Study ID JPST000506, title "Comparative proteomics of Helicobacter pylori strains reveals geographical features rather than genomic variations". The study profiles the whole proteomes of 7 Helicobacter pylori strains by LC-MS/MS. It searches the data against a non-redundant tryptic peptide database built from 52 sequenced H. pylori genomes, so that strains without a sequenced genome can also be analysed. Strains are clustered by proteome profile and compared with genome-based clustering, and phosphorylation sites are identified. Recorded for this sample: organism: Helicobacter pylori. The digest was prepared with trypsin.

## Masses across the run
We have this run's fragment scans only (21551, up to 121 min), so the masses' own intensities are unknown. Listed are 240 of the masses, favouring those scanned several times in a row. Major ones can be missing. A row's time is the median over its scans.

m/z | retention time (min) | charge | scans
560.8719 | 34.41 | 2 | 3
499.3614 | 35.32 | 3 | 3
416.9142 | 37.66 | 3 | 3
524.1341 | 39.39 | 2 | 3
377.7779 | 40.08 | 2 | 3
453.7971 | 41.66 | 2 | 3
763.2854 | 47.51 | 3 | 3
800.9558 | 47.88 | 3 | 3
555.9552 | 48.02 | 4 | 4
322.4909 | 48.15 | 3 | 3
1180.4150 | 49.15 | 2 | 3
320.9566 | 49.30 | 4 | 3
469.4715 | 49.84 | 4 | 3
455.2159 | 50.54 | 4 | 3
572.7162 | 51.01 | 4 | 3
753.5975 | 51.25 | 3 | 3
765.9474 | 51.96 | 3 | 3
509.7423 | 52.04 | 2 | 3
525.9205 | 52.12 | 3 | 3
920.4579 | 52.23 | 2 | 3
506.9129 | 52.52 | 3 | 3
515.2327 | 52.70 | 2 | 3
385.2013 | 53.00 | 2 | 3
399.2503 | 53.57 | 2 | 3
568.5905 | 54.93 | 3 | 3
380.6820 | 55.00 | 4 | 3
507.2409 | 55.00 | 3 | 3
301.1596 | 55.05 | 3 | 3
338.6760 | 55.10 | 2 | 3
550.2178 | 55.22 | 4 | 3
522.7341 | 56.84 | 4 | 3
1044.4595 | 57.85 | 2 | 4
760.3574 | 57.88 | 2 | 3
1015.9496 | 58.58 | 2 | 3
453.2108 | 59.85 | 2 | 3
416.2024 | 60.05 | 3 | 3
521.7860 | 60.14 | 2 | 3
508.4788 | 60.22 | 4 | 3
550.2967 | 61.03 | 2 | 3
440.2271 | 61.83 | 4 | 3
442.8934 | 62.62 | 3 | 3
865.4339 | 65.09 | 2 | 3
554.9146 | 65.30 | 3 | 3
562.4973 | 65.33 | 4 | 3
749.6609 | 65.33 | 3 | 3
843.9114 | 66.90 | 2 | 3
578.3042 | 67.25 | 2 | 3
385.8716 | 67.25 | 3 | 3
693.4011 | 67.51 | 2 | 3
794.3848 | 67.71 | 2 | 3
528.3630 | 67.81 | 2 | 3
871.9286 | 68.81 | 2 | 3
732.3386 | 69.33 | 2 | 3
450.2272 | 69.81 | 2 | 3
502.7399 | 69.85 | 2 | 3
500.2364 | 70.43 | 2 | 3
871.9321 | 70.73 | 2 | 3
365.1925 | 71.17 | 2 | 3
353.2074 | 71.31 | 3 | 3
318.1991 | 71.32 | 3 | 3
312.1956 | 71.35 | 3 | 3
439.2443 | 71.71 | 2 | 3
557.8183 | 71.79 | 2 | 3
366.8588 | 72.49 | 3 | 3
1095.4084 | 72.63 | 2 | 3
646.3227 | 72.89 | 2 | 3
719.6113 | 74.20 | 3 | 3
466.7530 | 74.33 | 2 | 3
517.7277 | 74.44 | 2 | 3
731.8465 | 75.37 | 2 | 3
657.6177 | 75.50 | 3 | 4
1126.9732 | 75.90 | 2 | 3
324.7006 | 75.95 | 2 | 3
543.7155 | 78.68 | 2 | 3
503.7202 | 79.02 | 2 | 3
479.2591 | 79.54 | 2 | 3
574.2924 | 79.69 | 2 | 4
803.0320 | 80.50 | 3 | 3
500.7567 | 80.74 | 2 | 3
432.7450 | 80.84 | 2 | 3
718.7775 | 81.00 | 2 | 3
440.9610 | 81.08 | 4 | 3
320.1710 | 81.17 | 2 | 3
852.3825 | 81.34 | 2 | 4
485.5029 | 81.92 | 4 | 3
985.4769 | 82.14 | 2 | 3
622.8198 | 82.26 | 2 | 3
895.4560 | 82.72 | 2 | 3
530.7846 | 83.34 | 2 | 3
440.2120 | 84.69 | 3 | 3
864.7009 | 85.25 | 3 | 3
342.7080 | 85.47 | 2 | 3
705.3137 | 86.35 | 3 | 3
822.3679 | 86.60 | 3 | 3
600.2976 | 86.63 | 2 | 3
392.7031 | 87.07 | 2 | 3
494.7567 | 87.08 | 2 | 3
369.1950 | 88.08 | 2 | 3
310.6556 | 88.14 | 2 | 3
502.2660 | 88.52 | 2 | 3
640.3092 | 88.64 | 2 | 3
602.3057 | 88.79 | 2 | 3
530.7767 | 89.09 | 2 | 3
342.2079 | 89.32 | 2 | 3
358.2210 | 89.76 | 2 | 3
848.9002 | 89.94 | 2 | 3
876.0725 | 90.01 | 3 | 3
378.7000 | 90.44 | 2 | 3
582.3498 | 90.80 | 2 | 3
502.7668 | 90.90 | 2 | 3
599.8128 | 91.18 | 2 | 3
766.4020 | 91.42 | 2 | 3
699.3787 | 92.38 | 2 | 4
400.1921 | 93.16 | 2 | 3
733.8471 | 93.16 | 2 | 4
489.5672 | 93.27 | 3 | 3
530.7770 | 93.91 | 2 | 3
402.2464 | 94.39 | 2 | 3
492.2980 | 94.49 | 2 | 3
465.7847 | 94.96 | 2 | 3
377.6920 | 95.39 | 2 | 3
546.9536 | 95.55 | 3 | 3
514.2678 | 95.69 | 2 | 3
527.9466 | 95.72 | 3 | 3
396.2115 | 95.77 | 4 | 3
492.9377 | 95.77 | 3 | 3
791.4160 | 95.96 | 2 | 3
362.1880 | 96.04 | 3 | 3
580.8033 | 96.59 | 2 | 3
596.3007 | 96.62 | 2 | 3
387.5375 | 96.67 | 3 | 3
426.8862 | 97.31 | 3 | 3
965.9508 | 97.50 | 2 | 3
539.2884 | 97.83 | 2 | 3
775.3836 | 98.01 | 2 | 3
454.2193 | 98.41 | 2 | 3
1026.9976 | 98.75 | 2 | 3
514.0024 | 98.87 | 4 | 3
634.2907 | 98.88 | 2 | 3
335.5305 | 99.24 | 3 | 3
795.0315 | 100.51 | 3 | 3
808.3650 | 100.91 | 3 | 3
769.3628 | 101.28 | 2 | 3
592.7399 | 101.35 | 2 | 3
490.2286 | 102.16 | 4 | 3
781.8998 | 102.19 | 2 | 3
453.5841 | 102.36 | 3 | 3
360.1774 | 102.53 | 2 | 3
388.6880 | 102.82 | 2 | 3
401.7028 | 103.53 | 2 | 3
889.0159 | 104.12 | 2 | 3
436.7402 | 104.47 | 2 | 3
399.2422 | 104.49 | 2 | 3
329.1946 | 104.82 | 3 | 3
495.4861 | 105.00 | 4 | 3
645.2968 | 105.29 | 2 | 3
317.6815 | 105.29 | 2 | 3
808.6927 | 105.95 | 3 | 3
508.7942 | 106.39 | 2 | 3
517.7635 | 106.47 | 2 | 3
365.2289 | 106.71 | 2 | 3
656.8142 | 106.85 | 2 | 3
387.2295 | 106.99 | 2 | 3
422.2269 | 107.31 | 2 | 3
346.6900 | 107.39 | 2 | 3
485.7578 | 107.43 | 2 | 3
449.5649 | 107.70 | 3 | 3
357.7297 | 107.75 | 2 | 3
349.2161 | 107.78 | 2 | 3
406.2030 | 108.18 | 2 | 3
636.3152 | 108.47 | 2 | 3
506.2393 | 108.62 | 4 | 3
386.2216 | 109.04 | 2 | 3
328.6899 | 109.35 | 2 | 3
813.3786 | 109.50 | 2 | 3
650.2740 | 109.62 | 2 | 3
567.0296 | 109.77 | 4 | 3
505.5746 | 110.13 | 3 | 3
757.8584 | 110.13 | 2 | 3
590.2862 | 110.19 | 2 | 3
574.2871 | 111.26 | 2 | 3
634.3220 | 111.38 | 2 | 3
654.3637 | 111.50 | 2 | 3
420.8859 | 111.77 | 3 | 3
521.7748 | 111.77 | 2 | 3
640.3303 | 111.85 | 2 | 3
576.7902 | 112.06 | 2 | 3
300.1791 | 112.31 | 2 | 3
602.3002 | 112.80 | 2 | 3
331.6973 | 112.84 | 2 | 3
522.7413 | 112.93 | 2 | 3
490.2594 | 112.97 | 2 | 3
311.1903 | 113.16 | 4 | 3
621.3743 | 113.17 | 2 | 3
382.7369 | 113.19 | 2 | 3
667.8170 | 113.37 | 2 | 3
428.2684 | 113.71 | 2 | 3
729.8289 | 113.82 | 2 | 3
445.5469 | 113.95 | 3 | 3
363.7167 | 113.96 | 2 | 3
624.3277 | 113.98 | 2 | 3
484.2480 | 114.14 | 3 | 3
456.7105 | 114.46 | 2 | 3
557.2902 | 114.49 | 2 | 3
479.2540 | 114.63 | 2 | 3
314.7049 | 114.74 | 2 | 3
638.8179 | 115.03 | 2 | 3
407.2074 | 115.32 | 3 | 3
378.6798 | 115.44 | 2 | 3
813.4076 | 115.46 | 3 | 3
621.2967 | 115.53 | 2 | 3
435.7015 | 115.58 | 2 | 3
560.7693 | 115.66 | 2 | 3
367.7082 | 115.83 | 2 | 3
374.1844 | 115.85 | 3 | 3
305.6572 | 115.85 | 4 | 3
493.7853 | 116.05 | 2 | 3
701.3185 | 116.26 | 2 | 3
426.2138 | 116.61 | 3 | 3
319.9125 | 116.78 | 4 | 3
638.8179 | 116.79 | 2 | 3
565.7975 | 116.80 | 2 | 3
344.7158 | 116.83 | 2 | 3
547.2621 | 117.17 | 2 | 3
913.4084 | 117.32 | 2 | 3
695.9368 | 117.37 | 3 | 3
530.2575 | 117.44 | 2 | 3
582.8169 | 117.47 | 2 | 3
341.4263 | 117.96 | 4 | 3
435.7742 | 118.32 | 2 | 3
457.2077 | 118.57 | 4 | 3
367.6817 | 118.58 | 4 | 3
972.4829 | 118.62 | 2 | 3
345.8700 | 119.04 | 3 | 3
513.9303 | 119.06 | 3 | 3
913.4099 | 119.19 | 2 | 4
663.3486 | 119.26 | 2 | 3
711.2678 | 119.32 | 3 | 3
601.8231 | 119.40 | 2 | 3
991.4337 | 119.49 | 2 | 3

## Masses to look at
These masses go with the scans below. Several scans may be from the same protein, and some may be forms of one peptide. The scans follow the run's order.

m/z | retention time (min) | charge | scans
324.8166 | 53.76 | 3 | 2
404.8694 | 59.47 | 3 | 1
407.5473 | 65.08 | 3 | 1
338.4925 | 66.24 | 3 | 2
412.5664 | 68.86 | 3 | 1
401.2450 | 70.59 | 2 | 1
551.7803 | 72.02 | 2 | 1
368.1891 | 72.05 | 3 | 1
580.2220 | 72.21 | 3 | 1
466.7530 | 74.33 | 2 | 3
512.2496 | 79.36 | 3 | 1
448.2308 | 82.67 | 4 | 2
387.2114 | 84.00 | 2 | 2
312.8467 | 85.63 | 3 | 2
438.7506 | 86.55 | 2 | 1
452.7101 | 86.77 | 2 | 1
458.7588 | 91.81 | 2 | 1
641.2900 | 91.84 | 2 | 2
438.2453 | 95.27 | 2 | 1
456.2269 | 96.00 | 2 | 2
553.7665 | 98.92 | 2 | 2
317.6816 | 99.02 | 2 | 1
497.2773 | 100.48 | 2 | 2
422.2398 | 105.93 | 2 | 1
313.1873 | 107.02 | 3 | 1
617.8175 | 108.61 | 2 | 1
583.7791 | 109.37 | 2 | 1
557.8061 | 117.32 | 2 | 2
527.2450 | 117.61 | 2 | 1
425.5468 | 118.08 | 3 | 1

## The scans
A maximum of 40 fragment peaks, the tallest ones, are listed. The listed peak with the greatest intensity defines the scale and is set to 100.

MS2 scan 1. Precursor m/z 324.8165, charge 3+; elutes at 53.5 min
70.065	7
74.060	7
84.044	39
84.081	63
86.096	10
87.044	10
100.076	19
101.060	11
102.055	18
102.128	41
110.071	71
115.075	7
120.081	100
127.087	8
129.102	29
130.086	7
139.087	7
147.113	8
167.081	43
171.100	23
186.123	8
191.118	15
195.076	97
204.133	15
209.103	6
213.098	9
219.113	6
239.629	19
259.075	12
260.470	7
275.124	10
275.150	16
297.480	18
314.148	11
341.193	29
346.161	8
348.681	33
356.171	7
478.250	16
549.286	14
Peak assignments:
| m/z | ion |
|---|---|
| 74.060 | y1^2+ |
| 84.044 | E-H2O immonium |
| 84.081 | K-NH3 immonium |
| 102.055 | a1 |
| 110.071 | H immonium |
| 120.081 | F immonium |
| 129.102 | y1-H2O |
| 130.086 | y1-NH3 |
| 147.113 | y1 |
| 171.100 | y3^2+ |
| 186.123 | y2-H2O |
| 191.118 | int(FA-CO) |
| 204.133 | y2 |
| 209.103 | int(AH) |
| 219.113 | int(FA) |
| 239.629 | y4^2+ |
| 259.075 | b2-H2O |
| 275.124 | int(HH) |
| 275.150 | y5^2+ |
| 341.193 | y3 |
| 346.161 | int(AHH) |
| 348.681 | y6^2+ |
| 356.171 | int(FAH) |
| 478.250 | y4 |
| 549.286 | y5 |
ID: EM(ox)FAHHGK
Probability correct: 0.99
Source protein: Urease subunit beta (ureB, P69996)

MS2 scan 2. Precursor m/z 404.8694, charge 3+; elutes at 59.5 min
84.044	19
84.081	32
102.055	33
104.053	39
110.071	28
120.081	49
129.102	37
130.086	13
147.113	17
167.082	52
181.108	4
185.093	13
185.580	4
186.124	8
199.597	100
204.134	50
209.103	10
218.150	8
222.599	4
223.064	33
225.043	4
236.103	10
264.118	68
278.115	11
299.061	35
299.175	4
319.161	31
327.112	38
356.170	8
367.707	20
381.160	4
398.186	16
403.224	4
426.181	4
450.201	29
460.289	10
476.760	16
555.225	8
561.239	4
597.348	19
Peak assignments:
| m/z | ion |
|---|---|
| 84.044 | E-H2O immonium |
| 84.081 | K-NH3 immonium |
| 102.055 | a1 |
| 104.053 | M immonium |
| 110.071 | H immonium |
| 120.081 | F immonium |
| 129.102 | y1-H2O |
| 130.086 | y1-NH3 |
| 147.113 | y1 |
| 218.150 | y2 |
| 299.175 | y5^2+ |
| 356.170 | int(FAH) |
| 367.707 | y6^2+ |
| 403.224 | y7^2+ |
| 460.289 | y4 |
| 476.760 | y8^2+ |
| 597.348 | y5 |
ID: EMFAHHGK(cam)AK
Probability correct: 0.65
Also possible: EMFAHH(cam)GKAK - 0.05
Source protein: Urease subunit beta (ureB, P69996), if the peptide is right

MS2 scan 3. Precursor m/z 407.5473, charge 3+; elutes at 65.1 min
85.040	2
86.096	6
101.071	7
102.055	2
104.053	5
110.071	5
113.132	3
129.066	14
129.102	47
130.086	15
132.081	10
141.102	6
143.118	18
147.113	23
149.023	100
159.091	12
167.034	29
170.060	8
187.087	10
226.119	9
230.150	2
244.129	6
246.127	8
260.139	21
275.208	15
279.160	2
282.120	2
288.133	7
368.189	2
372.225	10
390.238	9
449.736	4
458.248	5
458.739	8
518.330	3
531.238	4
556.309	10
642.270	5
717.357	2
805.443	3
Peak assignments:
| m/z | ion |
|---|---|
| 101.071 | Q immonium |
| 129.102 | y1-H2O |
| 130.086 | y1-NH3 |
| 147.113 | y1 |
| 159.091 | W immonium |
| 260.139 | a2 |
| 275.208 | y2 |
| 288.133 | b2 |
| 372.225 | y3-H2O |
| 390.238 | y3 |
| 458.248 | y8-H2O^2+ |
| 458.739 | y8-NH3^2+ |
| 518.330 | y4 |
| 805.443 | y7 |
ID: TWQTADKN(deam)KK
Probability correct: 0.98
Source protein: Urease subunit beta (ureB, P69996)

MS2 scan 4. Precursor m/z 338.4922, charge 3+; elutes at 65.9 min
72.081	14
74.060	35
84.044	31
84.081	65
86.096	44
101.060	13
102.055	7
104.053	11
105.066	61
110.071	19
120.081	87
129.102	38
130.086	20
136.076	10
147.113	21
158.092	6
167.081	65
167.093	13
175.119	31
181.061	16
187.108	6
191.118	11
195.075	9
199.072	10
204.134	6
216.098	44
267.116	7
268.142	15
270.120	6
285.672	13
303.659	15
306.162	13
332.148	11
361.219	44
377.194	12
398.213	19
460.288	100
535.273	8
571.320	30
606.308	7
Compared with scan 1, the neutral mass is about 41.03 Da heavier. Recurring here: scan 1's y1, y1^2+ and y2.
Peak assignments:
| m/z | ion |
|---|---|
| 74.060 | y1^2+ |
| 84.044 | E-H2O immonium |
| 84.081 | K-NH3 immonium |
| 102.055 | a1 |
| 104.053 | M immonium |
| 110.071 | H immonium |
| 120.081 | F immonium |
| 129.102 | y1-H2O |
| 130.086 | y1-NH3 |
| 147.113 | y1 |
| 187.108 | y2-NH3 |
| 204.134 | y2 |
| 268.142 | y4^2+ |
| 303.659 | y5^2+ |
| 377.194 | y6^2+ |
| 398.213 | y3 |
| 535.273 | y4 |
| 606.308 | y5 |
ID: EMFAHH(cam)GK
Probability correct: 0.75
Source protein: Urease subunit beta (ureB, P69996), if the peptide is right

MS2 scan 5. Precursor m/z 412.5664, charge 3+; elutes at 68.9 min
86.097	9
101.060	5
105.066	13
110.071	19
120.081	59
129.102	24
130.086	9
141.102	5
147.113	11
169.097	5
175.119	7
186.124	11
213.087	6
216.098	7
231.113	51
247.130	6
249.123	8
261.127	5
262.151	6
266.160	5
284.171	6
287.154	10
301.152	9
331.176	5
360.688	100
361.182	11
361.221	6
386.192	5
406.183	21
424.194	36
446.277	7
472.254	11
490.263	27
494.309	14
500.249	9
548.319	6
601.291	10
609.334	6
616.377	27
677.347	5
Peak assignments:
| m/z | ion |
|---|---|
| 86.097 | L/I immonium |
| 110.071 | H immonium |
| 129.102 | y1-H2O |
| 130.086 | y1-NH3 |
| 147.113 | y1 |
| 261.127 | b5^2+ |
| 406.183 | b4-H2O |
| 424.194 | b4 |
| 446.277 | y3 |
| 616.377 | y5 |
ID: HQGTPVGLK(cam)NK
Probability correct: 0.60
Source protein: Large ribosomal subunit protein bL25 (rplY, P56078), if the peptide is right

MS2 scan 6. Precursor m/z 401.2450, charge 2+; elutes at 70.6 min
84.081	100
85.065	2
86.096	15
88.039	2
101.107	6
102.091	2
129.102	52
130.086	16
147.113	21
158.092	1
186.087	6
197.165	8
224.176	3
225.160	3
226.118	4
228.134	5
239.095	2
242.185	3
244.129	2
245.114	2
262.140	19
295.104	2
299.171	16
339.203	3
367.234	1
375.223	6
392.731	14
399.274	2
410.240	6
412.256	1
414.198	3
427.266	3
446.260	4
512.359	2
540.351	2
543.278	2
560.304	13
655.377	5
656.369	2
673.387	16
Peak assignments:
| m/z | ion |
|---|---|
| 84.081 | K-NH3 immonium |
| 86.096 | L/I immonium |
| 88.039 | D immonium |
| 101.107 | a1 |
| 129.102 | y1-H2O |
| 130.086 | y1-NH3 |
| 147.113 | y1 |
| 158.092 | int(NA-CO) |
| 186.087 | int(NA) |
| 224.176 | b2-H2O |
| 225.160 | b2-NH3 |
| 228.134 | int(LN) |
| 242.185 | b2 |
| 244.129 | y2-H2O |
| 245.114 | y2-NH3 |
| 262.140 | y2 |
| 299.171 | int(LNA) |
| 339.203 | b3-NH3 |
| 375.223 | y3 |
| 392.731 | prec-NH3^2+ |
| 399.274 | a4 |
| 410.240 | b4-NH3 |
| 412.256 | int(LNAI) |
| 414.198 | int(NAID) |
| 427.266 | b4 |
| 446.260 | y4 |
| 512.359 | a5 |
| 540.351 | b5 |
| 543.278 | y5-NH3 |
| 560.304 | y5 |
| 655.377 | b6 |
| 673.387 | y6 |
ID: KLNAIDK
Probability correct: 0.95
Also possible: KINALDK - 0.05
Source protein: RNA polymerase sigma factor RpoD (rpoD, Q9ZMY3)

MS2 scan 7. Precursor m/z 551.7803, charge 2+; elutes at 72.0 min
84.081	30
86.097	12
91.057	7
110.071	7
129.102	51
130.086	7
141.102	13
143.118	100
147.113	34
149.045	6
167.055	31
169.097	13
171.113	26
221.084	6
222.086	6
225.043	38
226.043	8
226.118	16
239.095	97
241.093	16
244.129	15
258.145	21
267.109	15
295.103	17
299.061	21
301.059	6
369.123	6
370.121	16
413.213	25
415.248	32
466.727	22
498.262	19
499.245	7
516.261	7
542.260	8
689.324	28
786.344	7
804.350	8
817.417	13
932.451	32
Peak assignments:
| m/z | ion |
|---|---|
| 84.081 | K-NH3 immonium |
| 110.071 | H immonium |
| 129.102 | y1-H2O |
| 130.086 | y1-NH3 |
| 143.118 | a2 |
| 147.113 | y1 |
| 171.113 | b2 |
| 258.145 | a3 |
| 413.213 | y3 |
| 466.727 | y7^2+ |
| 516.261 | y8^2+ |
| 542.260 | y4 |
| 689.324 | y5 |
| 817.417 | y6 |
| 932.451 | y7 |
ID: AVDKFEHEK
Probability correct: 0.99
Source protein: RNA polymerase sigma factor RpoD (rpoD, Q9ZMY3)

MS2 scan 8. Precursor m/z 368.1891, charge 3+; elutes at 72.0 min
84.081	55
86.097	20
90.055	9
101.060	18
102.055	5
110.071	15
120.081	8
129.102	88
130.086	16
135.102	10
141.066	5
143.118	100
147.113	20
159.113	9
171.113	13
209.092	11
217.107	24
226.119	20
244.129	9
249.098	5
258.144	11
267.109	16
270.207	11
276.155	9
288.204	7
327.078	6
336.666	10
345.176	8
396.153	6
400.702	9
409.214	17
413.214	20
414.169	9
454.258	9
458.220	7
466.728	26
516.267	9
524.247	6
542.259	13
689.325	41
The same neutral mass as scan 7, in a different charge state and at about the same time. Shared peaks include scan 7's b2, y1, y3, y4, y5, y7^2+ and y8^2+.
Peak assignments:
| m/z | ion |
|---|---|
| 84.081 | K-NH3 immonium |
| 102.055 | E immonium |
| 110.071 | H immonium |
| 120.081 | F immonium |
| 129.102 | y1-H2O |
| 130.086 | y1-NH3 |
| 143.118 | a2 |
| 147.113 | y1 |
| 171.113 | b2 |
| 244.129 | int(DK) |
| 249.098 | int(EH-H2O) |
| 258.144 | a3 |
| 267.109 | int(EH) |
| 276.155 | y2 |
| 396.153 | int(EHE) |
| 400.702 | y6-NH3^2+ |
| 409.214 | y6^2+ |
| 413.214 | y3 |
| 466.728 | y7^2+ |
| 516.267 | y8^2+ |
| 524.247 | y4-H2O |
| 542.259 | y4 |
| 689.325 | y5 |
ID: AVDKFEHEK
Probability correct: 0.99
Source protein: RNA polymerase sigma factor RpoD (rpoD, Q9ZMY3)

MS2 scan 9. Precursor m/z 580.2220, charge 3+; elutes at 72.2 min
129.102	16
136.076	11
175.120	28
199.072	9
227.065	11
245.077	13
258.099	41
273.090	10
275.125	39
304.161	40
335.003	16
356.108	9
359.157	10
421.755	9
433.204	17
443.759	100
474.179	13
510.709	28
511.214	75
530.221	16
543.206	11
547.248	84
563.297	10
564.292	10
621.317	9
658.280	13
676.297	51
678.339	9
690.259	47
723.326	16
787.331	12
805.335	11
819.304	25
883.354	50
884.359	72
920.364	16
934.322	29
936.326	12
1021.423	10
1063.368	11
Peak assignments:
| m/z | ion |
|---|---|
| 175.120 | y1 |
| 227.065 | int(ED-H2O) |
| 245.077 | int(ED) |
| 304.161 | y2 |
| 359.157 | b3 |
| 433.204 | y3 |
| 474.179 | b4 |
| 530.221 | y4-NH3 |
| 543.206 | b5-H2O |
| 547.248 | y4 |
| 658.280 | y5-H2O |
| 676.297 | y5 |
| 690.259 | b6 |
| 787.331 | y6-H2O |
| 805.335 | y6 |
| 819.304 | b7 |
| 920.364 | y7 |
| 934.322 | b8 |
| 1063.368 | b9 |
ID: KDDDSEEDEENEER
Probability correct: 0.99
Source protein: RNA polymerase sigma factor RpoD (rpoD, Q9ZMY3)

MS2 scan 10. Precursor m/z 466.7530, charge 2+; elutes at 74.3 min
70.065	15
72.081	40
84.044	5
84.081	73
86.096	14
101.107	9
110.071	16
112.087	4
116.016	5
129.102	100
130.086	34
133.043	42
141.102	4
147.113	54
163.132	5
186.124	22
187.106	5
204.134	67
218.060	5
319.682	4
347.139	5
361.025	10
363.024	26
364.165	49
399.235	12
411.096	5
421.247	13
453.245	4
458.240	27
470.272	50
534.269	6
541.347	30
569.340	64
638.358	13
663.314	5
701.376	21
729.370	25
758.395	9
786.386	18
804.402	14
Peak assignments:
| m/z | ion |
|---|---|
| 72.081 | V immonium |
| 84.044 | E-H2O immonium |
| 84.081 | K-NH3 immonium |
| 86.096 | L/I immonium |
| 101.107 | K immonium |
| 112.087 | R-NH3 immonium |
| 129.102 | y1-H2O |
| 130.086 | y1-NH3 |
| 133.043 | C(cam) immonium |
| 147.113 | y1 |
| 186.124 | y2-H2O |
| 187.106 | y2-NH3 |
| 204.134 | y2 |
| 218.060 | int(C(cam)G) |
| 347.139 | y3-NH3 |
| 364.165 | y3 |
| 399.235 | b3 |
| 453.245 | b4-NH3 |
| 458.240 | prec-NH3^2+ |
| 470.272 | b4 |
| 534.269 | y5 |
| 541.347 | a5 |
| 569.340 | b5 |
| 663.314 | y6 |
| 701.376 | a6 |
| 729.370 | b6 |
| 758.395 | a7 |
| 786.386 | b7 |
ID: RIEAVC(cam)GK
Probability correct: 0.99
Source protein: Alanine--tRNA ligase (alaS, P56452)

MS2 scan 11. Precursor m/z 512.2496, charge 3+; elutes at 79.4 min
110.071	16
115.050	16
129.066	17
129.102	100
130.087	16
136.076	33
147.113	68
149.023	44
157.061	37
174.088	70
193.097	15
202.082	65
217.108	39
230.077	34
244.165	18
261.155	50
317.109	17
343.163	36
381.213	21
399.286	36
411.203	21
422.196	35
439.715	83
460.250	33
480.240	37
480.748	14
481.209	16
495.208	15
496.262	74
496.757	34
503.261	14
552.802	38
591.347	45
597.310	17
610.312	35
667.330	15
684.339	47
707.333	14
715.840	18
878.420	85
Peak assignments:
| m/z | ion |
|---|---|
| 110.071 | H immonium |
| 129.102 | y1-H2O |
| 130.087 | y1-NH3 |
| 147.113 | y1 |
| 174.088 | a2 |
| 202.082 | b2 |
| 230.077 | int(ND) |
| 261.155 | y2 |
| 317.109 | int(SND) |
| 343.163 | int(NDL) |
| 411.203 | y7^2+ |
| 439.715 | y8^2+ |
| 460.250 | y4 |
| 496.262 | y9^2+ |
| 552.802 | y10^2+ |
| 597.310 | y5 |
| 610.312 | y11^2+ |
| 667.330 | y12^2+ |
| 684.339 | y6 |
| 878.420 | y8 |
ID: NSNDLIGHSHAQNK
Probability correct: 0.99
Source protein: 7-cyano-7-deazaguanine synthase (queC, O25356)

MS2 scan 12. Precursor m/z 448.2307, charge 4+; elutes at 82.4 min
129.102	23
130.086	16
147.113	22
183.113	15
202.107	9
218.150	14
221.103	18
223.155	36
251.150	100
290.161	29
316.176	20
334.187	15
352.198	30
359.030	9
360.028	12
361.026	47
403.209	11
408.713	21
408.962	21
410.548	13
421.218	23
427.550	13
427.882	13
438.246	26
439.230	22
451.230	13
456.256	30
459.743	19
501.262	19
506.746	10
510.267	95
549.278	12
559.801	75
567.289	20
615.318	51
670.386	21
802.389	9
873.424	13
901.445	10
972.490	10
Peak assignments:
| m/z | ion |
|---|---|
| 129.102 | y1-H2O |
| 130.086 | y1-NH3 |
| 147.113 | y1 |
| 218.150 | y2 |
| 223.155 | a2 |
| 251.150 | b2 |
| 334.187 | b3-H2O |
| 352.198 | b3 |
| 421.218 | b4-H2O |
| 439.230 | b4 |
| 451.230 | y11^3+ |
| 549.278 | b5-H2O |
| 567.289 | b5 |
| 670.386 | y6 |
ID: HLTSQVEH(cam)MPLNQAK
Probability correct: 0.40
Also possible: HLTSQVEHM(cam)PLNQAK - 0.20; HLTSQVE(cam)HMPLNQAK - 0.15
Source protein: a variant or close relative of Alanine--tRNA ligase (alaS, P56452), if the peptide is right

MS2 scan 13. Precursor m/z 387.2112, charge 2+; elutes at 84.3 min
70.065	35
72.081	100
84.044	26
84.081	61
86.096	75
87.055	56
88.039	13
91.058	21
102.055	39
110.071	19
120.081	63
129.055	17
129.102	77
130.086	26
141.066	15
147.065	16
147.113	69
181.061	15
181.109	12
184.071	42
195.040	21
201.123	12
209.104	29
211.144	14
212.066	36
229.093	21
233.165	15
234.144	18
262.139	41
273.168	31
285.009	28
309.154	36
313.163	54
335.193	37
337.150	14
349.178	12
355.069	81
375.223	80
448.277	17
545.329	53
Peak assignments:
| m/z | ion |
|---|---|
| 70.065 | P immonium |
| 84.081 | K-NH3 immonium |
| 86.096 | L/I immonium |
| 87.055 | a1 |
| 129.102 | y1-H2O |
| 130.086 | y1-NH3 |
| 147.113 | y1 |
| 212.066 | b2-NH3 |
| 229.093 | b2 |
| 234.144 | y2 |
| 273.168 | y5^2+ |
| 335.193 | y3 |
| 448.277 | y4 |
| 545.329 | y5 |
ID: NNPLTSK
Probability correct: 0.99
Source protein: Chemotaxis protein CheV1 (cheV1, O24864)

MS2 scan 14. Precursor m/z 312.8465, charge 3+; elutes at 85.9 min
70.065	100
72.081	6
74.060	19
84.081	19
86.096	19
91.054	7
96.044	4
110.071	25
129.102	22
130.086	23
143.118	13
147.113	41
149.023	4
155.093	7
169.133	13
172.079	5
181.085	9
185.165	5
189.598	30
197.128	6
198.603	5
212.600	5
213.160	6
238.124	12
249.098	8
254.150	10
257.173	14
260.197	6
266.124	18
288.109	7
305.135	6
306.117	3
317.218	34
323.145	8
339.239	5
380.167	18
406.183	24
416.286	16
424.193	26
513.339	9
Peak assignments:
| m/z | ion |
|---|---|
| 70.065 | P immonium |
| 72.081 | V immonium |
| 74.060 | y1^2+ |
| 84.081 | K-NH3 immonium |
| 86.096 | L/I immonium |
| 110.071 | H immonium |
| 129.102 | y1-H2O |
| 130.086 | y1-NH3 |
| 147.113 | y1 |
| 169.133 | int(PV-CO) |
| 197.128 | int(PV) |
| 212.600 | b4^2+ |
| 249.098 | b2-NH3 |
| 254.150 | int(PVG) |
| 257.173 | y5^2+ |
| 260.197 | y2 |
| 266.124 | b2 |
| 305.135 | b3-H2O |
| 306.117 | b3-NH3 |
| 317.218 | y3 |
| 323.145 | b3 |
| 406.183 | b4-H2O |
| 416.286 | y4 |
| 424.193 | b4 |
| 513.339 | y5 |
ID: HQGTPVGLK
Probability correct: 0.99
Source protein: Large ribosomal subunit protein bL25 (rplY, P56078)

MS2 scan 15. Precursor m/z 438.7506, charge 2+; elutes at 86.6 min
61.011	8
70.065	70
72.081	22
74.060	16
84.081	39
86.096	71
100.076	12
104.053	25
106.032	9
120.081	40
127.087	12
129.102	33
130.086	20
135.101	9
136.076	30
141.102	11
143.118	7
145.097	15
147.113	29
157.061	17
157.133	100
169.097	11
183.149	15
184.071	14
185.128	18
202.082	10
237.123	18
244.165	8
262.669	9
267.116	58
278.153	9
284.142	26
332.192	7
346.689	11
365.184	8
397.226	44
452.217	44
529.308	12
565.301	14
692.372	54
Peak assignments:
| m/z | ion |
|---|---|
| 70.065 | P immonium |
| 84.081 | K-NH3 immonium |
| 86.096 | L/I immonium |
| 129.102 | y1-H2O |
| 130.086 | y1-NH3 |
| 136.076 | Y immonium |
| 147.113 | y1 |
| 157.133 | a2 |
| 185.128 | b2 |
| 244.165 | y2 |
| 346.689 | y5^2+ |
| 529.308 | y4 |
| 692.372 | y5 |
ID: AIYERPK
Probability correct: 0.45
Source protein: a variant or close relative of Competence protein (HG562_07560, A0AAE7P6A4), if the peptide is right

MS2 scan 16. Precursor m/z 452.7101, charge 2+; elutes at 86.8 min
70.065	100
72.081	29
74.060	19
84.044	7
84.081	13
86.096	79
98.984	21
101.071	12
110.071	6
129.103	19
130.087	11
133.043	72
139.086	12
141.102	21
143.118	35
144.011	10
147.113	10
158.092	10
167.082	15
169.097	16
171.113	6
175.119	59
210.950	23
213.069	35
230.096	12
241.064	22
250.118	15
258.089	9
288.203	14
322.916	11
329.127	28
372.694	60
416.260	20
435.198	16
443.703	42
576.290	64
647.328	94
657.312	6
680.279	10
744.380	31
Peak assignments:
| m/z | ion |
|---|---|
| 70.065 | P immonium |
| 84.044 | Q-NH3 immonium |
| 86.096 | L/I immonium |
| 101.071 | Q immonium |
| 133.043 | a1 |
| 141.102 | int(PA-CO) |
| 158.092 | y1-NH3 |
| 169.097 | int(PA) |
| 175.119 | y1 |
| 230.096 | a2 |
| 258.089 | b2 |
| 288.203 | y2 |
| 329.127 | b3 |
| 372.694 | y6^2+ |
| 416.260 | y3 |
| 443.703 | prec-H2O^2+ |
| 576.290 | y4 |
| 647.328 | y5 |
| 744.380 | y6 |
ID: C(cam)PAC(cam)QLR
Probability correct: 0.99
Source protein: 7-cyano-7-deazaguanine synthase (queC, O25356)

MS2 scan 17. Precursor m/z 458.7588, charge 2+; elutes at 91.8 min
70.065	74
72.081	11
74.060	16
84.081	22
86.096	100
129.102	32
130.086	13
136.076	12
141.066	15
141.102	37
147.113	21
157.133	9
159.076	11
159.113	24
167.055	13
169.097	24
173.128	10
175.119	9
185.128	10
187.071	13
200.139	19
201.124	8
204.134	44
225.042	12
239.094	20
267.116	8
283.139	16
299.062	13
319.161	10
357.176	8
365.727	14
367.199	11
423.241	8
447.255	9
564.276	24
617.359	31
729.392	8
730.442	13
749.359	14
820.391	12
Peak assignments:
| m/z | ion |
|---|---|
| 84.081 | K-NH3 immonium |
| 86.096 | L/I immonium |
| 129.102 | y1-H2O |
| 130.086 | y1-NH3 |
| 147.113 | y1 |
| 159.076 | a2 |
| 187.071 | b2 |
| 204.134 | y2 |
| 319.161 | y3 |
| 357.176 | b4 |
| 365.727 | y7^2+ |
| 423.241 | y8^2+ |
| 447.255 | y4 |
| 617.359 | y6 |
| 730.442 | y7 |
ID: ADIGIKDGK
Probability correct: 0.99
Source protein: Urease subunit beta (ureB, P69996)

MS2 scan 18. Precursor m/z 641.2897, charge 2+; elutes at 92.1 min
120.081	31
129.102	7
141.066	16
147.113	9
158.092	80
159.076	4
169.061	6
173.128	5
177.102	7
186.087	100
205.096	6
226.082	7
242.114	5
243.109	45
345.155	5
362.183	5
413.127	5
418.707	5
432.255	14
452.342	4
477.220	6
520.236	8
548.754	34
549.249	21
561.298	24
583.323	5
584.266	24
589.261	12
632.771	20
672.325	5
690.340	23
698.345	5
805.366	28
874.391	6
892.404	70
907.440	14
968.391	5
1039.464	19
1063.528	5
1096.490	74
Peak assignments:
| m/z | ion |
|---|---|
| 120.081 | F immonium |
| 129.102 | y1-H2O |
| 147.113 | y1 |
| 158.092 | a2 |
| 169.061 | b2-NH3 |
| 177.102 | int(GF-CO) |
| 186.087 | b2 |
| 205.096 | int(GF) |
| 226.082 | b3-NH3 |
| 243.109 | b3 |
| 432.255 | y3 |
| 520.236 | y8^2+ |
| 548.754 | y9^2+ |
| 561.298 | y4 |
| 584.266 | y10^2+ |
| 632.771 | prec-NH3^2+ |
| 672.325 | y5-H2O |
| 690.340 | y5 |
| 805.366 | y6 |
| 874.391 | y7-H2O |
| 892.404 | y7 |
| 1039.464 | y8 |
| 1096.490 | y9 |
ID: NAGFSDEEREK
Probability correct: 0.99
Source protein: Exodeoxyribonuclease III (BB468_07545, A0AB36S204)

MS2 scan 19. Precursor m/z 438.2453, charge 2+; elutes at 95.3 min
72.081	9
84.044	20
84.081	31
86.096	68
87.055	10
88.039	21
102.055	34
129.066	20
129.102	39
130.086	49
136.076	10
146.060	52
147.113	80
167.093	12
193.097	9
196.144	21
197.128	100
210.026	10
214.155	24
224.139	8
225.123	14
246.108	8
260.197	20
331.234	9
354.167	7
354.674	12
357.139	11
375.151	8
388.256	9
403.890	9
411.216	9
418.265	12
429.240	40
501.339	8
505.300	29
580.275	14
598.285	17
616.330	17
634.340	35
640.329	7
Peak assignments:
| m/z | ion |
|---|---|
| 84.044 | E-H2O immonium |
| 84.081 | K-NH3 immonium |
| 86.096 | L/I immonium |
| 102.055 | E immonium |
| 129.102 | y1-H2O |
| 130.086 | y1-NH3 |
| 147.113 | y1 |
| 214.155 | a2 |
| 224.139 | b2-H2O |
| 225.123 | b2-NH3 |
| 246.108 | int(SSA) |
| 260.197 | y2 |
| 331.234 | y3 |
| 354.167 | b3-NH3 |
| 375.151 | int(ESSA) |
| 418.265 | y4 |
| 429.240 | prec-H2O^2+ |
| 505.300 | y5 |
| 598.285 | b6-H2O |
| 616.330 | y6-H2O |
| 634.340 | y6 |
ID: QIESSAIK
Probability correct: 0.99
Source protein: RNA polymerase sigma factor RpoD (rpoD, Q9ZMY3)

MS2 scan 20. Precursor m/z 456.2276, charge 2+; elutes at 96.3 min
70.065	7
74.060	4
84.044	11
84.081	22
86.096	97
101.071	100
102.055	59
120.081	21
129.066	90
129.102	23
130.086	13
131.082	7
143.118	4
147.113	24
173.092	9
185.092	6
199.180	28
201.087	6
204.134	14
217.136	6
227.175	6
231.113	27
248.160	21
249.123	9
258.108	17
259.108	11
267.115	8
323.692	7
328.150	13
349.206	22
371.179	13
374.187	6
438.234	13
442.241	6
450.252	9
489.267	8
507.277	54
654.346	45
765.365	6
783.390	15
Peak assignments:
| m/z | ion |
|---|---|
| 74.060 | T immonium |
| 84.044 | E-H2O immonium |
| 84.081 | K-NH3 immonium |
| 101.071 | a2 |
| 102.055 | E immonium |
| 120.081 | F immonium |
| 129.066 | b2 |
| 129.102 | y1-H2O |
| 130.086 | y1-NH3 |
| 147.113 | y1 |
| 173.092 | int(AE-CO) |
| 201.087 | int(AE) |
| 248.160 | y2 |
| 258.108 | b3 |
| 349.206 | y3 |
| 450.252 | y4 |
| 489.267 | y5-H2O |
| 507.277 | y5 |
| 654.346 | y6 |
| 783.390 | y7 |
ID: GAEFGTTTK
Probability correct: 0.99
Source protein: a variant or close relative of Adenylosuccinate synthetase (purA, Q9ZMI1)

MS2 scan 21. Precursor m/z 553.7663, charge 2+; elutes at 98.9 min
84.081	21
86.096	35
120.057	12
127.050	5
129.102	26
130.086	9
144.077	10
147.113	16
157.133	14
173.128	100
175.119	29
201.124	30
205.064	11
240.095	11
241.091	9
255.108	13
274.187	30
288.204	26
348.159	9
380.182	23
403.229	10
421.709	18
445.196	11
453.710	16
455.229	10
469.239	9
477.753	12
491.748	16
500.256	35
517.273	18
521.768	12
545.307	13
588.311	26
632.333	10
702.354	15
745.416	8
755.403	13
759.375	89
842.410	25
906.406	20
Peak assignments:
| m/z | ion |
|---|---|
| 86.096 | L/I immonium |
| 173.128 | a2 |
| 175.119 | y1 |
| 201.124 | b2 |
| 205.064 | int(M(ox)G) |
| 274.187 | y2 |
| 348.159 | b3 |
| 403.229 | y3 |
| 421.709 | y8-CH4SO^2+ |
| 445.196 | y8-NH3^2+ |
| 453.710 | y8^2+ |
| 455.229 | b5-CH4SO |
| 517.273 | y4 |
| 521.768 | prec-CH4SO^2+ |
| 588.311 | y5 |
| 702.354 | y6 |
| 759.375 | y7 |
| 842.410 | y8-CH4SO |
| 906.406 | y8 |
ID: SLM(ox)GNANEVR
Probability correct: 0.99
Source protein: Sodium:calcium antiporter (C2842_02735, A0A1V3ADY9)

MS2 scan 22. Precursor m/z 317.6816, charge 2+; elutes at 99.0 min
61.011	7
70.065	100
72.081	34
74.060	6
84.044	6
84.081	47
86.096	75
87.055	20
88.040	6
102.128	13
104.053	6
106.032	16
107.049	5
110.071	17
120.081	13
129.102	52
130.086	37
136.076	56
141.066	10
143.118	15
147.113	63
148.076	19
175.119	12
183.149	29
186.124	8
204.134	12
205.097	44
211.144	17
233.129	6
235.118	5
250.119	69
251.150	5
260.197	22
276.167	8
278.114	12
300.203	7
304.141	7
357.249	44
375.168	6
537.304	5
Peak assignments: -
ID: no confident match

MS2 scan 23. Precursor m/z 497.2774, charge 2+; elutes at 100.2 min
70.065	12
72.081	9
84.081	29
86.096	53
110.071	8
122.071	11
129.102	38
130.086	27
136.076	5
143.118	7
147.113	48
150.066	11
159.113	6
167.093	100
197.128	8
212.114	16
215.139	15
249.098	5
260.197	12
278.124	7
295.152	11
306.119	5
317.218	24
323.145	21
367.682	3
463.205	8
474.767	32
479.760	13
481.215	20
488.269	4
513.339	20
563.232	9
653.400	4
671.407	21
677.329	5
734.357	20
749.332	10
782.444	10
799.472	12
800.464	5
Peak assignments:
| m/z | ion |
|---|---|
| 70.065 | P immonium |
| 72.081 | V immonium |
| 84.081 | K-NH3 immonium |
| 86.096 | L/I immonium |
| 110.071 | H immonium |
| 129.102 | y1-H2O |
| 130.086 | y1-NH3 |
| 147.113 | y1 |
| 167.093 | a1 |
| 197.128 | int(PV) |
| 260.197 | y2 |
| 295.152 | a2 |
| 306.119 | b2-NH3 |
| 317.218 | y3 |
| 323.145 | b2 |
| 367.682 | b7^2+ |
| 463.205 | b4-H2O |
| 481.215 | b4 |
| 488.269 | prec-H2O^2+ |
| 513.339 | y5 |
| 653.400 | y7-H2O |
| 671.407 | y7 |
| 677.329 | b6 |
| 734.357 | b7 |
| 782.444 | y8-NH3 |
| 799.472 | y8 |
ID: H(cam)QGTPVGLK
Probability correct: 0.50
Also possible: (cam)-HQGTPVGLK - 0.40
Source protein: Large ribosomal subunit protein bL25 (rplY, P56078)

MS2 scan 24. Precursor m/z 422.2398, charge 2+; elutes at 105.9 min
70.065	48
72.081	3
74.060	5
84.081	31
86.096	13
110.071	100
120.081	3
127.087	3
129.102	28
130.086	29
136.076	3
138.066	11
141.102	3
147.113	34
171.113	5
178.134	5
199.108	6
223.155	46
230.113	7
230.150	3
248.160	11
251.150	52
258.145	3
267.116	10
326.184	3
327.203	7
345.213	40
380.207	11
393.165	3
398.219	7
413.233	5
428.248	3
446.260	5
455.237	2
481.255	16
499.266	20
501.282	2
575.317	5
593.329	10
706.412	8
Peak assignments:
| m/z | ion |
|---|---|
| 70.065 | P immonium |
| 74.060 | T immonium |
| 84.081 | K-NH3 immonium |
| 86.096 | L/I immonium |
| 110.071 | H immonium |
| 120.081 | F immonium |
| 129.102 | y1-H2O |
| 130.086 | y1-NH3 |
| 147.113 | y1 |
| 171.113 | int(TP-CO) |
| 199.108 | int(TP) |
| 223.155 | a2 |
| 230.150 | y2-H2O |
| 248.160 | y2 |
| 251.150 | b2 |
| 327.203 | y3-H2O |
| 345.213 | y3 |
| 380.207 | b3-H2O |
| 398.219 | b3 |
| 413.233 | prec-H2O^2+ |
| 428.248 | y4-H2O |
| 446.260 | y4 |
| 481.255 | b4-H2O |
| 499.266 | b4 |
| 575.317 | y5-H2O |
| 593.329 | y5 |
| 706.412 | y6 |
ID: HLFTPTK
Probability correct: 0.99
Source protein: a variant or close relative of Queuine tRNA-ribosyltransferase (tgt, A0A7K1NYG5)

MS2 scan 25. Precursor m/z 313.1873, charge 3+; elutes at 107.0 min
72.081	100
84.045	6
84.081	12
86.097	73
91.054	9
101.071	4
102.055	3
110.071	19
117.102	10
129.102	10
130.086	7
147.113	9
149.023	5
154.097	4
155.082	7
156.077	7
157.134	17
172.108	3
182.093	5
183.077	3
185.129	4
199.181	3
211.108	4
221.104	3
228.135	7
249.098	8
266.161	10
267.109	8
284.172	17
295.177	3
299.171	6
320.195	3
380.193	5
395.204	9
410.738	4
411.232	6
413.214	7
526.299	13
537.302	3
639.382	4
Peak assignments:
| m/z | ion |
|---|---|
| 72.081 | V immonium |
| 84.045 | E-H2O immonium |
| 84.081 | K-NH3 immonium |
| 86.097 | L/I immonium |
| 101.071 | Q immonium |
| 102.055 | E immonium |
| 110.071 | H immonium |
| 129.102 | y1-H2O |
| 130.086 | y1-NH3 |
| 147.113 | y1 |
| 157.134 | int(AL-CO) |
| 185.129 | int(AL) |
| 211.108 | b2-NH3 |
| 228.135 | b2 |
| 249.098 | int(EH-H2O) |
| 266.161 | y2-H2O |
| 267.109 | int(EH) |
| 284.172 | y2 |
| 299.171 | b3 |
| 320.195 | y5^2+ |
| 380.193 | int(LEH) |
| 395.204 | y3-H2O |
| 410.738 | y7-H2O^2+ |
| 411.232 | y7-NH3^2+ |
| 413.214 | y3 |
| 526.299 | y4 |
| 639.382 | y5 |
ID: VQALLEHK
Probability correct: 0.99
Source protein: Alanine--tRNA ligase (alaS, P56452)

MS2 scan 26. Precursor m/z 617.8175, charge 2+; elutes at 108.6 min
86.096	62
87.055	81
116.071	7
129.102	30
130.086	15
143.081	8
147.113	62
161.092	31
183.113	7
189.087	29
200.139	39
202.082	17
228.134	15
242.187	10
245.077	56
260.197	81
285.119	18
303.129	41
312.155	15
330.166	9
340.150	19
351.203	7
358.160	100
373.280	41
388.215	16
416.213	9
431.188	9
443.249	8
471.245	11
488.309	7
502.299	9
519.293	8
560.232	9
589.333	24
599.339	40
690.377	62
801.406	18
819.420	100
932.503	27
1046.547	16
Peak assignments:
| m/z | ion |
|---|---|
| 86.096 | L/I immonium |
| 87.055 | N immonium |
| 129.102 | y1-H2O |
| 130.086 | y1-NH3 |
| 147.113 | y1 |
| 161.092 | a2 |
| 189.087 | b2 |
| 200.139 | int(NI-CO) |
| 202.082 | int(SN) |
| 228.134 | int(NI) |
| 242.187 | y2-H2O |
| 260.197 | y2 |
| 285.119 | b3-H2O |
| 303.129 | b3 |
| 416.213 | b4 |
| 431.188 | int(TSNQ) |
| 502.299 | y4 |
| 589.333 | y5 |
| 690.377 | y6 |
| 801.406 | y7-H2O |
| 819.420 | y7 |
| 932.503 | y8 |
| 1046.547 | y9 |
ID: TSNIETSNQIK
Probability correct: 0.99
Source protein: a variant or close relative of DUF874 family protein (C2842_00635, A0AAN1JXT3)

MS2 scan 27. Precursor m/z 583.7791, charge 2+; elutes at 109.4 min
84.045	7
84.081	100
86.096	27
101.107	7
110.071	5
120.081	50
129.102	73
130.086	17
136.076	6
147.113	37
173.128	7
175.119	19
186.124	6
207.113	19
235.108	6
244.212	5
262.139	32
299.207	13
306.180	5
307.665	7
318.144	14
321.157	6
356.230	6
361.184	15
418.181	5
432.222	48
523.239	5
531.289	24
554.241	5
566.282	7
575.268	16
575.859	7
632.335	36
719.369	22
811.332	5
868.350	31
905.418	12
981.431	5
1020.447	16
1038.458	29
Peak assignments:
| m/z | ion |
|---|---|
| 84.045 | E-H2O immonium |
| 84.081 | K-NH3 immonium |
| 86.096 | L/I immonium |
| 101.107 | a1 |
| 129.102 | y1-H2O |
| 130.086 | y1-NH3 |
| 136.076 | Y immonium |
| 147.113 | y1 |
| 186.124 | b2 |
| 262.139 | y2 |
| 299.207 | b3 |
| 356.230 | b4 |
| 554.241 | y4 |
| 575.268 | prec-NH3^2+ |
| 811.332 | y6 |
| 868.350 | y7 |
| 905.418 | b8 |
| 981.431 | y8 |
| 1020.447 | b9 |
| 1038.458 | y9 |
ID: KGIGPC(cam)YEDK
Probability correct: 0.99
Source protein: Adenylosuccinate synthetase (purA, Q9ZMI1)

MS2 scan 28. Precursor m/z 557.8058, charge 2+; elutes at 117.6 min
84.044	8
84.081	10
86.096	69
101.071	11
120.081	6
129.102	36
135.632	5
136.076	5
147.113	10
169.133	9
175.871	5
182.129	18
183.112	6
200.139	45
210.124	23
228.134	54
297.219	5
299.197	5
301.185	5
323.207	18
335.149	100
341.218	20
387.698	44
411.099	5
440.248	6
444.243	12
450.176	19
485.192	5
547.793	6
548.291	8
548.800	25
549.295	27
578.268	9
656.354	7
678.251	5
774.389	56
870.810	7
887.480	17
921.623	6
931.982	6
Peak assignments:
| m/z | ion |
|---|---|
| 84.044 | Q-NH3 immonium |
| 84.081 | K-NH3 immonium |
| 86.096 | L/I immonium |
| 101.071 | a1 |
| 200.139 | a2 |
| 210.124 | b2-H2O |
| 228.134 | b2 |
| 323.207 | b3-H2O |
| 335.149 | y2 |
| 341.218 | b3 |
| 387.698 | y6^2+ |
| 440.248 | int(PVKN(deam)) |
| 444.243 | y7^2+ |
| 450.176 | y3 |
| 548.800 | prec-H2O^2+ |
| 549.295 | prec-NH3^2+ |
| 578.268 | y4 |
| 774.389 | y6 |
| 887.480 | y7 |
ID: QVLPVKN(deam)C(cam)R
Probability correct: 0.99
Source protein: Urease subunit beta (ureB, P69996)

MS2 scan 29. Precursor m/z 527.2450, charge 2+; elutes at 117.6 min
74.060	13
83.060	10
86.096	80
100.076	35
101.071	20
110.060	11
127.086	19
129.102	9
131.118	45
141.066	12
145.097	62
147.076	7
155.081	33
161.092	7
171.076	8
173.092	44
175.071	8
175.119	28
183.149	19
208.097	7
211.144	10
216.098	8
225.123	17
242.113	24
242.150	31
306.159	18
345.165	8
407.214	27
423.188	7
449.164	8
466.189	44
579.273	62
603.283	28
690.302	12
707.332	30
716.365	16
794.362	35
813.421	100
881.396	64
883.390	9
Peak assignments:
| m/z | ion |
|---|---|
| 74.060 | T immonium |
| 86.096 | L/I immonium |
| 101.071 | Q immonium |
| 145.097 | a2 |
| 147.076 | int(SS-CO) |
| 155.081 | b2-H2O |
| 173.092 | b2 |
| 175.071 | int(SS) |
| 175.119 | y1 |
| 216.098 | int(SQ) |
| 242.113 | b3-H2O |
| 242.150 | int(QL) |
| 306.159 | y2 |
| 449.164 | y3-NH3 |
| 466.189 | y3 |
| 579.273 | y4 |
| 690.302 | y5-NH3 |
| 707.332 | y5 |
| 794.362 | y6 |
| 881.396 | y7 |
ID: ATSSQLC(cam)MR
Probability correct: 0.99
Source protein: a variant or close relative of Alanine--tRNA ligase (alaS, P56452)

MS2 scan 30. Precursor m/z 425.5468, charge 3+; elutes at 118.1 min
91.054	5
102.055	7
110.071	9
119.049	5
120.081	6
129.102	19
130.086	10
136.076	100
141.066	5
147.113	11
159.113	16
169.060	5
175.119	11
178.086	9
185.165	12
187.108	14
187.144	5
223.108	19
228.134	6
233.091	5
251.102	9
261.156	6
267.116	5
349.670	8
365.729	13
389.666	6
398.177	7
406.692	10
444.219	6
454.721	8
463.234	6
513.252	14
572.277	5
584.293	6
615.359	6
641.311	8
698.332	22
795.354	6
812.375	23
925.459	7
Peak assignments:
| m/z | ion |
|---|---|
| 110.071 | H immonium |
| 136.076 | Y immonium |
| 159.113 | int(SV-CO) |
| 175.119 | y1 |
| 187.108 | int(SV) |
| 223.108 | a2 |
| 228.134 | int(LN) |
| 233.091 | b2-H2O |
| 251.102 | b2 |
| 349.670 | y7^2+ |
| 398.177 | y8-NH3^2+ |
| 406.692 | y8^2+ |
| 454.721 | y9-NH3^2+ |
| 463.234 | y9^2+ |
| 513.252 | y4 |
| 584.293 | y5 |
| 641.311 | y6 |
| 698.332 | y7 |
| 795.354 | y8-NH3 |
| 812.375 | y8 |
| 925.459 | y9 |
ID: YSVLNGGASNHR
Probability correct: 0.99
Source protein: Probable nicotinate-nucleotide pyrophosphorylase [carboxylating] (nadC, Q9ZJN2)

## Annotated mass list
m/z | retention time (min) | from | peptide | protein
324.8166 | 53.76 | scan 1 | EM(ox)FAHHGK | ureB
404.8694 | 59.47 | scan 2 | EMFAHHGK(cam)AK (uncertain) | ureB, if the peptide is right
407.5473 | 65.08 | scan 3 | TWQTADKN(deam)KK | ureB
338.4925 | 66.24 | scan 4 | EMFAHH(cam)GK (uncertain) | ureB, if the peptide is right
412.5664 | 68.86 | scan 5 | HQGTPVGLK(cam)NK (uncertain) | rplY, if the peptide is right
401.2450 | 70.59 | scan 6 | KLNAIDK | rpoD
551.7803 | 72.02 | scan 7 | AVDKFEHEK | rpoD
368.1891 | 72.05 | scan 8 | AVDKFEHEK | rpoD
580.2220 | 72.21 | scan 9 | KDDDSEEDEENEER | rpoD
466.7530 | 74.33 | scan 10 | RIEAVC(cam)GK | alaS
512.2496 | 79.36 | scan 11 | NSNDLIGHSHAQNK | queC
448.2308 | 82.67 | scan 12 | HLTSQVEH(cam)MPLNQAK (only a guess) | a variant or close relative of alaS, if the peptide is right
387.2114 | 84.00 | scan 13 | NNPLTSK | cheV1
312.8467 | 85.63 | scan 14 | HQGTPVGLK | rplY
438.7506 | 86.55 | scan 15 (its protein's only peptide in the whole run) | AIYERPK (only a guess) | a variant or close relative of Competence protein (A0AAE7P6A4), if the peptide is right (rests on one peptide)
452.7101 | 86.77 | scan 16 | C(cam)PAC(cam)QLR | queC
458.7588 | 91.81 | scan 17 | ADIGIKDGK | ureB
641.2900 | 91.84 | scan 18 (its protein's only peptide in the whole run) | NAGFSDEEREK | Exodeoxyribonuclease III (A0AB36S204) (rests on one peptide)
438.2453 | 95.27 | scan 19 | QIESSAIK | rpoD
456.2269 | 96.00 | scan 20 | GAEFGTTTK | a variant or close relative of purA
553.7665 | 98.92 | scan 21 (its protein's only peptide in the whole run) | SLM(ox)GNANEVR | Sodium:calcium antiporter (A0A1V3ADY9) (rests on one peptide)
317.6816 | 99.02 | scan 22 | unknown | -
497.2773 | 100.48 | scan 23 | H(cam)QGTPVGLK (site uncertain) | rplY
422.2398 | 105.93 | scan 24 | HLFTPTK | a variant or close relative of tgt
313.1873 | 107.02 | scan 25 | VQALLEHK | alaS
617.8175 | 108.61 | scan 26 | TSNIETSNQIK | a variant or close relative of DUF874 family protein (A0AAN1JXT3)
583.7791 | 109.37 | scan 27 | KGIGPC(cam)YEDK | purA
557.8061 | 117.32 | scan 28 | QVLPVKN(deam)C(cam)R | ureB
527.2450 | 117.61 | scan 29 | ATSSQLC(cam)MR | a variant or close relative of alaS
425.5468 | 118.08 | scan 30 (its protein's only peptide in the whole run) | YSVLNGGASNHR | nadC (rests on one peptide)

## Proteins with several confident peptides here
- Scans 1, 3, 17 and 28: 4 peptides of Urease subunit beta (ureB, P69996). These scans cover residues 84-92, 376-385, 477-484 and 512-520 of its 569 residues. Scans 2 and 4 may belong here too.
- Scans 6, 7, 8, 9 and 19: 4 peptides of RNA polymerase sigma factor RpoD (rpoD, Q9ZMY3). These scans cover residues 127-133, 250-263, 482-490 and 657-664 of its 681 residues.
- Scans 10, 25 and 29: 3 peptides of Alanine--tRNA ligase (alaS, P56452) or of its close relatives. Scan 12 may belong here too.
- Scans 11 and 16: 2 peptides of 7-cyano-7-deazaguanine synthase (queC, O25356). These scans cover residues 78-91 and 208-214 of its 226 residues.
- Scans 20 and 27: 2 peptides of Adenylosuccinate synthetase (purA, Q9ZMI1) or of its close relatives.